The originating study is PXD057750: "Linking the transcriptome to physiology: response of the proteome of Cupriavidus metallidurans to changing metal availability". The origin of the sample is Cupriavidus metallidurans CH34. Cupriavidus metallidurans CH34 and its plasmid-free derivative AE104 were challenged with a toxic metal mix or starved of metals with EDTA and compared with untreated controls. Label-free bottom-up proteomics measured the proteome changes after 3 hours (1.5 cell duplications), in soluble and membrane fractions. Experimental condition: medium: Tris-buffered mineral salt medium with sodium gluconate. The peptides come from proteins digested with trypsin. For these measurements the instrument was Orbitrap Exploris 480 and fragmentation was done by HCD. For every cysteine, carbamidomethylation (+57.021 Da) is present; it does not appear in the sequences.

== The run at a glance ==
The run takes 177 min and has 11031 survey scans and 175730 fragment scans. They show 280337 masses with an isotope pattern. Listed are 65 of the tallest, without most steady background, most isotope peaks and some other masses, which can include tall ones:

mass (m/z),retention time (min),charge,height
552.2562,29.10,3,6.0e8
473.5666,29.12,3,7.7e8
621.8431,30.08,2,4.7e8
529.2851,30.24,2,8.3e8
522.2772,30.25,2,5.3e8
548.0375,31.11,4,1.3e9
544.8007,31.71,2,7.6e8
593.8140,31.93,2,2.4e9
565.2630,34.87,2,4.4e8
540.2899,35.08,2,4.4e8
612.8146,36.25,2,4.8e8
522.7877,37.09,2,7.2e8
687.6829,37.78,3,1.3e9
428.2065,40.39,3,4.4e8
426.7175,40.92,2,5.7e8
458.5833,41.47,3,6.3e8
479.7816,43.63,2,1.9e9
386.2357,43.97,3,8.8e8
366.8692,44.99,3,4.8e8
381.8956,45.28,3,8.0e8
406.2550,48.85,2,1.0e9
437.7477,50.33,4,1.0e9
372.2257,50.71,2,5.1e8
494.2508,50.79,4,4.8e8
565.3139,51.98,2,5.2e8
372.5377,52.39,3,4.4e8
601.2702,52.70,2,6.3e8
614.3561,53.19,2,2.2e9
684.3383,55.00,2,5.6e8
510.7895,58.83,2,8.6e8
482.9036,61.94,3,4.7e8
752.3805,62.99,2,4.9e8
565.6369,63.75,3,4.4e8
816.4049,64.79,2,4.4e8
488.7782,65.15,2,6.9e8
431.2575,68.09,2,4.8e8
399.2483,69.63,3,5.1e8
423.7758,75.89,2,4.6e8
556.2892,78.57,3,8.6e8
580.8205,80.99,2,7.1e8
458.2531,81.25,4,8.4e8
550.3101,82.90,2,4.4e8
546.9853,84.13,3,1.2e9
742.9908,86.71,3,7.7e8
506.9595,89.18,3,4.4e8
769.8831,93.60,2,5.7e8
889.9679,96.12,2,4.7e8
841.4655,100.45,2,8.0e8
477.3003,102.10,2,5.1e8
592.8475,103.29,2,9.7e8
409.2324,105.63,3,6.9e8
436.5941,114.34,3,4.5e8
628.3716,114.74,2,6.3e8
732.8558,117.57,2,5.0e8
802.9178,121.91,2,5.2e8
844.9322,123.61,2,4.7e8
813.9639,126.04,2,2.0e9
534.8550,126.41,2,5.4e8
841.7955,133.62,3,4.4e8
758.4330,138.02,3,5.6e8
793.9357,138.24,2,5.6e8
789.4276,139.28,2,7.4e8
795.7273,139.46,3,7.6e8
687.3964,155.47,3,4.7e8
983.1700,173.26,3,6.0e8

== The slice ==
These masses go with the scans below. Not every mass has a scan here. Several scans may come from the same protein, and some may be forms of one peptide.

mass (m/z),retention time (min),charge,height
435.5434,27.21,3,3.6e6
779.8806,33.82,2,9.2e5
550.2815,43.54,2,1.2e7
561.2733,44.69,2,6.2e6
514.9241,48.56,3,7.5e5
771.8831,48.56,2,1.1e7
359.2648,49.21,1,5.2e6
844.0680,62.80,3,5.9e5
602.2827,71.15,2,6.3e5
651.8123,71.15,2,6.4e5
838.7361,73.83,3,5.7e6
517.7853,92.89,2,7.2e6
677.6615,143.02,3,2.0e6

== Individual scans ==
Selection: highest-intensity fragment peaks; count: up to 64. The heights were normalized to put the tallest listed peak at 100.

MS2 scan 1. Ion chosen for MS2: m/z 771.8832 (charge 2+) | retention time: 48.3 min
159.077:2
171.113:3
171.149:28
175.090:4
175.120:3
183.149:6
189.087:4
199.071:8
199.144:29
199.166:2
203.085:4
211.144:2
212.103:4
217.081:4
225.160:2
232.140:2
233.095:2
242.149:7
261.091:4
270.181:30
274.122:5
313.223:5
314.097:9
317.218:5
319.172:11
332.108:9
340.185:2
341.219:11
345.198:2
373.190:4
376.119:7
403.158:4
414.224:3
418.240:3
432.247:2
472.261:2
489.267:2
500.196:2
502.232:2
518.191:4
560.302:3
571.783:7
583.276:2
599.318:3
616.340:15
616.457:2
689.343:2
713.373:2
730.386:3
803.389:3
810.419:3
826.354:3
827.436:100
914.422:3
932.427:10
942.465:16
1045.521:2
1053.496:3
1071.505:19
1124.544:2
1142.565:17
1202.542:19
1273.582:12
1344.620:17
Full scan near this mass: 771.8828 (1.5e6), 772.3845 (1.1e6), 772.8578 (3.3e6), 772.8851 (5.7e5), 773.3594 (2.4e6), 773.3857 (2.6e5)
Fragment annotation: y1 +R at 175.120, y2 +G at 232.140, y3 +S at 319.172, y4 +V at 418.240, y6 +PT at 616.340, y7 +N at 730.386, y8 +P at 827.436, y8^2+ at 414.224, y9 +D at 942.465, y10 +E at 1071.505, y11 +M at 1202.542, y12 +A at 1273.582, y13 +A at 1344.620, b2 +VV at 199.144, b3 +A at 270.181, b4 +A at 341.219, b5 +M at 472.261, y6-NH3 at 599.318, y10-H2O at 1053.496, a2 at 171.149, a4 at 313.223, int. VA at 171.113, int. AM-CO at 175.090, int. AM at 203.085, int. PN at 212.103, int. ME-CO at 233.095, int. VAA at 242.149, int. ME at 261.091, int. AAM at 274.122, int. VAAM at 373.190, int. MED at 376.119
Proposed peptide: VVAAMEDPNPTVSGR
ID confidence: secure, 99%

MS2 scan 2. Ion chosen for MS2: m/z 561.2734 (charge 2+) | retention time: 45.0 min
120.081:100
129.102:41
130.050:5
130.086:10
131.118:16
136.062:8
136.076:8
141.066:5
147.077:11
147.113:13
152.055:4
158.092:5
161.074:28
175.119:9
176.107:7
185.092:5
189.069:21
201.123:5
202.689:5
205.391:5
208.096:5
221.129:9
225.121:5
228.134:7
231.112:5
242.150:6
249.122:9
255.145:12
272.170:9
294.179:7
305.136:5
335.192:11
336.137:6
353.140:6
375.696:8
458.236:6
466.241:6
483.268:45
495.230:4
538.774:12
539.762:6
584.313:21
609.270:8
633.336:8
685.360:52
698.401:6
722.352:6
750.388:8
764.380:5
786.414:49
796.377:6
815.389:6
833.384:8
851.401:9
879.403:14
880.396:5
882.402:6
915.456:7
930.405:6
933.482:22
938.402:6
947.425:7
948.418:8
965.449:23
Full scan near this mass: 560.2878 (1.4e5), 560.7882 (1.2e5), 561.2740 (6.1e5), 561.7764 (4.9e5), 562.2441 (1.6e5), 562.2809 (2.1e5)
Fragment annotation: y1 +R at 175.119, y2 +P at 272.170, y4 +PN at 483.268, y5 +T at 584.313, y6 +T at 685.360, y7 +T at 786.414, y8 +F at 933.482, b2 +GM at 189.069, b3 +F at 336.137, b9 at 947.425, y1-NH3 at 158.092, y2-NH3 at 255.145, y4-NH3 at 466.241, y8-H2O at 915.456, y8-H2O^2+ at 458.236, b9-NH3 at 930.405, a2 at 161.074, int. FT-CO at 221.129, int. FT-H2O at 231.112, int. FT at 249.122, F immonium at 120.081
Proposed peptide: GMFTTTPNPR
ID confidence: secure, 99%

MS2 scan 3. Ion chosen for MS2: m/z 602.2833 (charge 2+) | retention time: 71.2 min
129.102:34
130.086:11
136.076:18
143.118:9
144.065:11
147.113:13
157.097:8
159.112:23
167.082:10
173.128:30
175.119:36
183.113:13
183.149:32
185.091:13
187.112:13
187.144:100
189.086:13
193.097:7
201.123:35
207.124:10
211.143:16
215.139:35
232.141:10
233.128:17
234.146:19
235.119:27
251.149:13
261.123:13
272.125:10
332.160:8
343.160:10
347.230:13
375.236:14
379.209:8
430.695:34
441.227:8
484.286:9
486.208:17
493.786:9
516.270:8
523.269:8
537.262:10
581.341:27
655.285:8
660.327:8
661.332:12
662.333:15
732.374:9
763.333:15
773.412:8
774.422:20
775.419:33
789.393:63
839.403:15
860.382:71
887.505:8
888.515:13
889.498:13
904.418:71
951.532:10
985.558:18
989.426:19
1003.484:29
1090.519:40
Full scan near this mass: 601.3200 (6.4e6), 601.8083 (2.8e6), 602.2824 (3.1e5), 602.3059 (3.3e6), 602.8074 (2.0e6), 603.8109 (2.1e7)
Fragment annotation: y1 +R at 175.119, y2 +G at 232.141, y3 +F at 379.209, y4 +H at 516.270, y6 +CS at 763.333, y7 +P at 860.382, y7^2+ at 430.695, y8 +E at 989.426, b2 +TL at 215.139, y8-H2O^2+ at 486.208, a2 at 187.144
Proposed peptide: TLEPCSHFGR
ID confidence: secure, 99%

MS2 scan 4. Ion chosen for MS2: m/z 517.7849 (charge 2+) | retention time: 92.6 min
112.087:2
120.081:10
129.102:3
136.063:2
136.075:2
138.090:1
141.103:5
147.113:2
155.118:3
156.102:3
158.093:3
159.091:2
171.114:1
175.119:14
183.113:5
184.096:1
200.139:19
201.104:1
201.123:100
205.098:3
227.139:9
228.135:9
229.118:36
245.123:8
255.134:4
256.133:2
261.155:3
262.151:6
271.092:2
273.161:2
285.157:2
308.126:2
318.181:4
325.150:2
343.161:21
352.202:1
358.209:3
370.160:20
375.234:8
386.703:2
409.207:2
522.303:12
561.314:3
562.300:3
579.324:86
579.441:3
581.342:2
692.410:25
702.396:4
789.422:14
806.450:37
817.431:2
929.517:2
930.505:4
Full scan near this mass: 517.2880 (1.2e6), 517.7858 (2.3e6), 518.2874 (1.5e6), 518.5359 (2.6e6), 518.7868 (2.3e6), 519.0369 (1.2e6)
Fragment annotation: y1 +R at 175.119, y2 +S at 262.151, y3 +I at 375.234, y4 +F at 522.303, y5 +G at 579.324, y6 +I at 692.410, y7 +N at 806.450, b2 +DL at 229.118, b3 +N at 343.161, y1-NH3 at 158.093, y2-NH3 at 245.123, y3-NH3 at 358.209, y5-H2O at 561.314, y5-NH3 at 562.300, y7-NH3 at 789.422, b3-H2O at 325.150, a2 at 201.123, int. IG at 171.114, int. LN-CO at 200.139, int. GF at 205.098, int. LN at 228.135, int. NIG at 285.157, int. IGF at 318.181, R-NH3 immonium at 112.087, F immonium at 120.081
Proposed peptide: DLNIGFISR
ID confidence: secure, 99%

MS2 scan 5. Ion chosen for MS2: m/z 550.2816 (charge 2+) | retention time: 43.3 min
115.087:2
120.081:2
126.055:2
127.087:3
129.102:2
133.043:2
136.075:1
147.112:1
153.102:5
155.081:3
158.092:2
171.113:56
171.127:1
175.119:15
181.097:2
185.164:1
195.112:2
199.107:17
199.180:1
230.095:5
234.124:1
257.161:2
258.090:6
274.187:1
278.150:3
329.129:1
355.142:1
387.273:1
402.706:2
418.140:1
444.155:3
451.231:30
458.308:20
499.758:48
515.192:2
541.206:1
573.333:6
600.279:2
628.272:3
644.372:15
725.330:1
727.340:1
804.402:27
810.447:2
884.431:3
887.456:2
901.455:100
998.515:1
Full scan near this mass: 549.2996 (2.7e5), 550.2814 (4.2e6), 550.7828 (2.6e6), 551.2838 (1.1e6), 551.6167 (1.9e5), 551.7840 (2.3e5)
Fragment annotation: y1 +R at 175.119, y2 +V at 274.187, y3 +L at 387.273, y4 +A at 458.308, y5 +D at 573.333, y6 +A at 644.372, y7 +C at 804.402, y7^2+ at 402.706, y8 +P at 901.455, y8^2+ at 451.231, y9 +P at 998.515, y9^2+ at 499.758, b2 +TP at 199.107, y1-NH3 at 158.092, y2-NH3 at 257.161, y8-NH3 at 884.431, b2-H2O at 181.097, b3-H2O at 278.150, a2 at 171.113, int. PP at 195.112, int. PC-CO at 230.095, int. PC at 258.090, int. PCA at 329.129, int. PPC at 355.142, int. CADA at 418.140, int. PCAD at 444.155, int. PCADA at 515.192, int. PPCAD at 541.206, int. PCADAL at 628.272, C(cam) immonium at 133.043
Proposed peptide: TPPCADALVR
ID confidence: secure, 99%

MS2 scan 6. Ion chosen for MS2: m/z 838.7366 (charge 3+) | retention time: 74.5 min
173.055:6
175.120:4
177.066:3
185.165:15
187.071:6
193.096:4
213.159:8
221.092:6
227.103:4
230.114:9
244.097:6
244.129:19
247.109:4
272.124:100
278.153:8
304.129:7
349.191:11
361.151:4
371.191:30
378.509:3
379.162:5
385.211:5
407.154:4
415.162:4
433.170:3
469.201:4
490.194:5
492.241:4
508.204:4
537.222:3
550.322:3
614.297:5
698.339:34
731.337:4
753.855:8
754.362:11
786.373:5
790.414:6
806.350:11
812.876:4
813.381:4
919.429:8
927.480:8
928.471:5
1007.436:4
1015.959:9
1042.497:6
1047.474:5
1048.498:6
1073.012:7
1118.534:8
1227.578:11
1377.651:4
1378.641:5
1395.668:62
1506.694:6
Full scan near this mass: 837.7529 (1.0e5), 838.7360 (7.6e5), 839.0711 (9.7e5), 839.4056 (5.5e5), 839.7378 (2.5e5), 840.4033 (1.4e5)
Fragment annotation: y2 +MK at 278.153, y3 +A at 349.191, y7 at 790.414, y8 +H at 927.480, y9 +D at 1042.497, y11 +GQ at 1227.578, y11^2+ at 614.297, y13 +PA at 1395.668, y13^2+ at 698.339, y19^2+ at 1015.959, b2 +DG at 173.055, b3 +V at 272.124, b4 +V at 371.191, y13-H2O at 1377.651, y13-NH3 at 1378.641, y14-NH3 at 1506.694, y14-NH3^2+ at 753.855, y19-NH3^2+ at 1007.436, a3 at 244.129, int. VI-CO at 185.165, int. GE at 187.071, int. GY-CO at 193.096, int. VI at 213.159, int. GY at 221.092, int. TQ at 230.114, int. GEGY at 407.154, int. PAGQD at 469.201, y14-NH3^2+ 13C at 754.362
Proposed peptide: DGVVIGEGYTQPAGQDHAEIQAMK
ID confidence: secure, 99%

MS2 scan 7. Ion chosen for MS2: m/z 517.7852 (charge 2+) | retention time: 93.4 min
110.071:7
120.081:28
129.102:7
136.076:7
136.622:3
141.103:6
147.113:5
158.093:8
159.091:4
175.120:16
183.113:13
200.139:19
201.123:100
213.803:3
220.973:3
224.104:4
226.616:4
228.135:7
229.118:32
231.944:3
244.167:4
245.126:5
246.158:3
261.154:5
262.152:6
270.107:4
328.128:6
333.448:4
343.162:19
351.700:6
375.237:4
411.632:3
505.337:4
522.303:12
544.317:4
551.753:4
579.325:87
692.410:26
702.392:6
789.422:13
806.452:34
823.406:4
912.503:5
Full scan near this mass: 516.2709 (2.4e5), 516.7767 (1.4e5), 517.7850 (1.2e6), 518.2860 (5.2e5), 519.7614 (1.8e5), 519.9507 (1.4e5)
Same precursor as scan 4. The peaks in common include scan 4's b3, y1, y2, y3, y4, y5, y6 and y7.
Fragment annotation: y1 +R at 175.120, y2 +S at 262.152, y3 +I at 375.237, y4 +F at 522.303, y5 +G at 579.325, y6 +I at 692.410, y7 +N at 806.452, b2 +DL at 229.118, b3 +N at 343.162, y1-NH3 at 158.093, y2-NH3 at 245.126, y7-NH3 at 789.422, a2 at 201.123, int. LN-CO at 200.139, int. LN at 228.135, F immonium at 120.081
Proposed peptide: DLNIGFISR
ID confidence: secure, 99%

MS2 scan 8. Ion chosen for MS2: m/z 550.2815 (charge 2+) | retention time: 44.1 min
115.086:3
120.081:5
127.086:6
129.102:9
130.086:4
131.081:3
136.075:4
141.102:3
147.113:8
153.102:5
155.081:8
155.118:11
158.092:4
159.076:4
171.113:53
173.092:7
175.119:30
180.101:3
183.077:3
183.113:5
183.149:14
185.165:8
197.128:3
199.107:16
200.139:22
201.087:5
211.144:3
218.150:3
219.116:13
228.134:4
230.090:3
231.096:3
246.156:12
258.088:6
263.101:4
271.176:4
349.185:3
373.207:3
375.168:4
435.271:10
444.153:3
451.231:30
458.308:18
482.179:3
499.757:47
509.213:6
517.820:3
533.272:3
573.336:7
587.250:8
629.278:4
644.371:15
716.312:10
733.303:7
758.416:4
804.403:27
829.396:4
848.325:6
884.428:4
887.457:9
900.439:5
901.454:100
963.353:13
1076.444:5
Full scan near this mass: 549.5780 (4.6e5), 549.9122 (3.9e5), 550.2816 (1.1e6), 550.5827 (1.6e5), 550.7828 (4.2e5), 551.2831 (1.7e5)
The same precursor as scan 5. The peaks in common include scan 5's y1, y4, y5, y6, y7, y8, y8^2+ and y9^2+.
Fragment annotation: y1 +R at 175.119, y4 +ALV at 458.308, y5 +D at 573.336, y6 +A at 644.371, y7 +C at 804.403, y8 +P at 901.454, y8^2+ at 451.231, y9^2+ +P at 499.757, b2 +TP at 199.107, y1-NH3 at 158.092, y8-NH3 at 884.428, b5-H2O at 509.213, a2 at 171.113, int. PC at 258.088, int. PCAD at 444.153
Proposed peptide: TPPCADALVR
ID confidence: secure, 99%
Another precursor seems to contribute: NIM[Oxidation]VPIDDSHCSSR (3+, m/z 549.58): b2 at 228.134, y3 at 349.185, b3 at 375.168, y6 at 733.303, y7 at 848.325, y8 at 963.353, y9 at 1076.444

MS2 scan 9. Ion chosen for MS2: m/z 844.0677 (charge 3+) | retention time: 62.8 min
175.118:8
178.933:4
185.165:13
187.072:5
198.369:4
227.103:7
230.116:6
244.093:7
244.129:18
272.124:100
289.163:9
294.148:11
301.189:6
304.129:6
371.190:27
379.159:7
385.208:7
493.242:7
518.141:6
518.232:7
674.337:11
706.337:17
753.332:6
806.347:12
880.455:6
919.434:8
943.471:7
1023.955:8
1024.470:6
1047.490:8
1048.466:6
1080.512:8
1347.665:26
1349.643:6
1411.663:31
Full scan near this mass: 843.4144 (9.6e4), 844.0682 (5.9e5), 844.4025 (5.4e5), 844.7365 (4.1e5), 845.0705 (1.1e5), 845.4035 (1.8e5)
Relative to scan 6, the neutral mass is about 15.99 Da heavier. The peaks in common include that scan's b3 and b4. Moved by the same mass, divided by the ion's charge: that scan's y2 to 294.148, y8 to 943.471, y13 to 1411.663, y13^2+ to 706.337, y19^2+ to 1023.955.
Fragment annotation: y2 +M[Oxidation]K at 294.148, y4 +QA at 493.242, y8 at 943.471, y13 at 1411.663, y13^2+ at 706.337, y19^2+ at 1023.955, y20^2+ +I at 1080.512, b3 +DGV at 272.124, b4 +V at 371.190, y3-CH4SO at 301.189, y13-CH4SO at 1347.665, y13-CH4SO^2+ at 674.337, a3 at 244.129, int. GE at 187.072, int. TQ at 230.116, int. QD at 244.093
Proposed peptide: DGVVIGEGYTQPAGQDHAEIQAM[Oxidation]K
ID confidence: probable, 90%

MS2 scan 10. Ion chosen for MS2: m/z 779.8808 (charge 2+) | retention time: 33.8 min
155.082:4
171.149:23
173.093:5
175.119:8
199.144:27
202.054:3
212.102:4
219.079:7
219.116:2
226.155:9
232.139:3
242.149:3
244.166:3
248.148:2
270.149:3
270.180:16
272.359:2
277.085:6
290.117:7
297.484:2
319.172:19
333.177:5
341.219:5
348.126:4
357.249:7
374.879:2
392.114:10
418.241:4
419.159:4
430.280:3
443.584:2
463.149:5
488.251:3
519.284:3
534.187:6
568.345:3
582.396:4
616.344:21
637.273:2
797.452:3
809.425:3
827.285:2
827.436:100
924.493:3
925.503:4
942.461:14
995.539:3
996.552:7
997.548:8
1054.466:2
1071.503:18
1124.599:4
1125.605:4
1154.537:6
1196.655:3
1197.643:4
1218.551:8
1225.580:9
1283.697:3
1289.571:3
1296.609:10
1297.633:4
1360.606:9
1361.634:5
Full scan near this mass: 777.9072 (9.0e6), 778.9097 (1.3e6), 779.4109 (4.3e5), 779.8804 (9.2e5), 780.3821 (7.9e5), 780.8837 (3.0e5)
Compared with scan 1, the neutral mass is about 16.00 Da heavier. The peaks in common include scan 1's y1, y2, y3, y4, y6, y8, y9 and y10. Shifted by that mass: that scan's b5 to 488.251, y11 to 1218.551, y12 to 1289.571, y13 to 1360.606.
Fragment annotation: y1 +R at 175.119, y2 +G at 232.139, y3 +S at 319.172, y4 +V at 418.241, y5 +T at 519.284, y6 +P at 616.344, y8 +PN at 827.436, y9 +D at 942.461, y10 +E at 1071.503, y11 +M[Oxidation] at 1218.551, y12 +A at 1289.571, y13 +A at 1360.606, b2 +VV at 199.144, b3 +A at 270.180, b4 +A at 341.219, b5 +M[Oxidation] at 488.251, y8-H2O at 809.425, y10-NH3 at 1054.466, y11-CH4SO at 1154.537, y12-CH4SO at 1225.580, y13-CH4SO at 1296.609, a2 at 171.149, int. PN at 212.102, int. AM[Oxidation] at 219.079, int. VAA at 242.149, int. M[Oxidation]E at 277.085, int. AAM[Oxidation] at 290.117, int. M[Oxidation]ED at 392.114, int. AAM[Oxidation]E at 419.159, int. AM[Oxidation]ED at 463.149
Proposed peptide: VVAAM[Oxidation]EDPNPTVSGR
ID confidence: secure, 99%

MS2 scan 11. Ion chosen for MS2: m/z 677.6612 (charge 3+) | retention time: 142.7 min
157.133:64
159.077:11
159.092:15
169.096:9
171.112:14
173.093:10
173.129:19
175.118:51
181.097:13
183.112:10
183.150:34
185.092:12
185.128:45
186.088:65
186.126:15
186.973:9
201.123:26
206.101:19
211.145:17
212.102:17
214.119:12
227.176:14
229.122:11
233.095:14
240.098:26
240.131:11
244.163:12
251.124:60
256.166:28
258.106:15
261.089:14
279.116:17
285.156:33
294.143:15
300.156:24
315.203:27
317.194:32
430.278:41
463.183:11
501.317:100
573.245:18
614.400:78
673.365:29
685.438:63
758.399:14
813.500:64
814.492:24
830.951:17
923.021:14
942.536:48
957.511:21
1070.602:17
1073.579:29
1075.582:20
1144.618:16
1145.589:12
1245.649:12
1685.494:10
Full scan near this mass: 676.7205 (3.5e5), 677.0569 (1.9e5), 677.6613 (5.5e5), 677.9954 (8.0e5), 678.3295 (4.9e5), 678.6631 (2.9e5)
Fragment annotation: y1 +R at 175.118, y3 +AA at 317.194, y4 +L at 430.278, y5 +A at 501.317, y6 +L at 614.400, y7 +A at 685.438, y8 +Q at 813.500, y9 +E at 942.536, y10 +M at 1073.579, y11 +A at 1144.618, y12 +T at 1245.649, b2 +MF at 279.116, a2 at 251.124, int. AL-CO at 157.133, int. SA at 159.077, int. TA at 173.093, int. AL at 185.128, int. ME-CO at 233.095, int. ALA at 256.166, int. ME at 261.089
Proposed peptide: MFSAADYTAMEQALALAAR
ID confidence: secure, 99%

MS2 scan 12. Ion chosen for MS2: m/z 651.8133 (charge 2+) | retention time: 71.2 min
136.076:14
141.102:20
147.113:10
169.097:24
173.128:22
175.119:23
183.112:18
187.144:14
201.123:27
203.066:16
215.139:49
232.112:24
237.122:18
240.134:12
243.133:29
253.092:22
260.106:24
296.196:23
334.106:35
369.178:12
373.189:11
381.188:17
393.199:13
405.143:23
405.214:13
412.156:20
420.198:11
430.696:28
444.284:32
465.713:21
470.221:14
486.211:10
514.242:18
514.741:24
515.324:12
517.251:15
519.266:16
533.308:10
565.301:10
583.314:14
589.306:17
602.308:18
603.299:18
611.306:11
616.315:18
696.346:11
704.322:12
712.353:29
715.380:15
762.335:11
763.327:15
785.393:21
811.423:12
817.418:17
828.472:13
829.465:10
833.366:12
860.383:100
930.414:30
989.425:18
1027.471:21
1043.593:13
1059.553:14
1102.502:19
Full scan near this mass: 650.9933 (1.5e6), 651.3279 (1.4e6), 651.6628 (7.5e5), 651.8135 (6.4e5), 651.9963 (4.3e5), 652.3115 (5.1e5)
Compared with scan 3, this peptide measures about 99.06 Da heavier. The two peak together, so the shorter may have broken off the longer in the ion source. Recurring here: that scan's y1, y6, y7, y7^2+ and y8.
Fragment annotation: y1 +R at 175.119, y5 at 603.299, y6 +C at 763.327, y7 +P at 860.383, y7^2+ at 430.696, y8 +E at 989.425, y9 +L at 1102.502, b2 +VT at 201.123, y8-H2O^2+ at 486.211, b2-H2O at 183.112, b3-H2O at 296.196, a2 at 173.128
Proposed peptide: VTLEPCSHFGR
ID confidence: probable, 90%

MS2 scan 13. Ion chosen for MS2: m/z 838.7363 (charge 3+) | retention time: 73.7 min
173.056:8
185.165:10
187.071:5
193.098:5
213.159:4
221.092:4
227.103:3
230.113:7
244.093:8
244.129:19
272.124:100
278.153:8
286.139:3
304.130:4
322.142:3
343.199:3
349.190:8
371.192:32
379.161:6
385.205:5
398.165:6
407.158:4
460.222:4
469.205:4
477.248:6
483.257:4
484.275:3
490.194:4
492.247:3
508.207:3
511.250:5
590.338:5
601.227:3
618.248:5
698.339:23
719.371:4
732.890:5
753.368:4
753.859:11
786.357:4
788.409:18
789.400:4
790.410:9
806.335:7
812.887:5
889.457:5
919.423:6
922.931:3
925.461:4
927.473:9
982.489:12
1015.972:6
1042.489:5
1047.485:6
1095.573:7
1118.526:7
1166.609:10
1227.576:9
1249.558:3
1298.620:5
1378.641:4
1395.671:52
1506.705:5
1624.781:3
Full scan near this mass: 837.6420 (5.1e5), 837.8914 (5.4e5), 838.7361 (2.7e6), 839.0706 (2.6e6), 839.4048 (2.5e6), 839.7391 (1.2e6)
Same precursor as scan 6. The peaks in common include that scan's y3, y7, y8, y9, y11, y13, y13^2+ and y19^2+.
Fragment annotation: y2 +MK at 278.153, y3 +A at 349.190, y4 +Q at 477.248, y5 +I at 590.338, y6 +E at 719.371, y7 +A at 790.410, y8 +H at 927.473, y9 +D at 1042.489, y11 +GQ at 1227.576, y12 +A at 1298.620, y13 +P at 1395.671, y13^2+ at 698.339, y15 +TQ at 1624.781, y15^2+ at 812.887, y17^2+ +GY at 922.931, y19^2+ +GE at 1015.972, b2 +DG at 173.056, b3 +V at 272.124, b4 +V at 371.192, b5 +I at 484.275, y4-NH3 at 460.222, y13-NH3 at 1378.641, y14-NH3 at 1506.705, y14-H2O^2+ at 753.368, y14-NH3^2+ at 753.859, a3 at 244.129, a4 at 343.199, int. VI-CO at 185.165, int. GE at 187.071, int. GY-CO at 193.098, int. VI at 213.159, int. GY at 221.092, int. TQ at 230.113, int. QD at 244.093, int. GYT-H2O at 304.130, int. GYT at 322.142, int. GEGY at 407.158, int. PAGQD at 469.205
Proposed peptide: DGVVIGEGYTQPAGQDHAEIQAMK
ID confidence: secure, 99%

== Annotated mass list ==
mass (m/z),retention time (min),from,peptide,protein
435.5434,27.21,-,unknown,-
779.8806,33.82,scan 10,VVAAM[Oxidation]EDPNPTVSGR,ribD
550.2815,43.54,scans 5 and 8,TPPCADALVR,ribD
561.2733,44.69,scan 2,GMFTTTPNPR,ribD
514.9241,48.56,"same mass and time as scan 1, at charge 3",VVAAMEDPNPTVSGR,ribD
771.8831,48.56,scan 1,VVAAMEDPNPTVSGR,ribD
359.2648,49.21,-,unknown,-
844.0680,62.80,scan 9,DGVVIGEGYTQPAGQDHAEIQAM[Oxidation]K,ribD
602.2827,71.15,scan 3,TLEPCSHFGR,ribD
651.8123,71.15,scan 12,VTLEPCSHFGR,ribD
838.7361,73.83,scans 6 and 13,DGVVIGEGYTQPAGQDHAEIQAMK,ribD
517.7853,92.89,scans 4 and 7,DLNIGFISR,ribD
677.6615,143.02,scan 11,MFSAADYTAMEQALALAAR,ribD

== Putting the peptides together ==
- Scans 1, 2, 3, 4, 5, 6, 7, 8, 9, 10, 11, 12 and 13: 8 peptides of Riboflavin biosynthesis protein RibD (ribD, Q1LJW5). These scans cover residues 1-29, 37-60, 76-96, 102-116 and 139-147 of its 373 residues.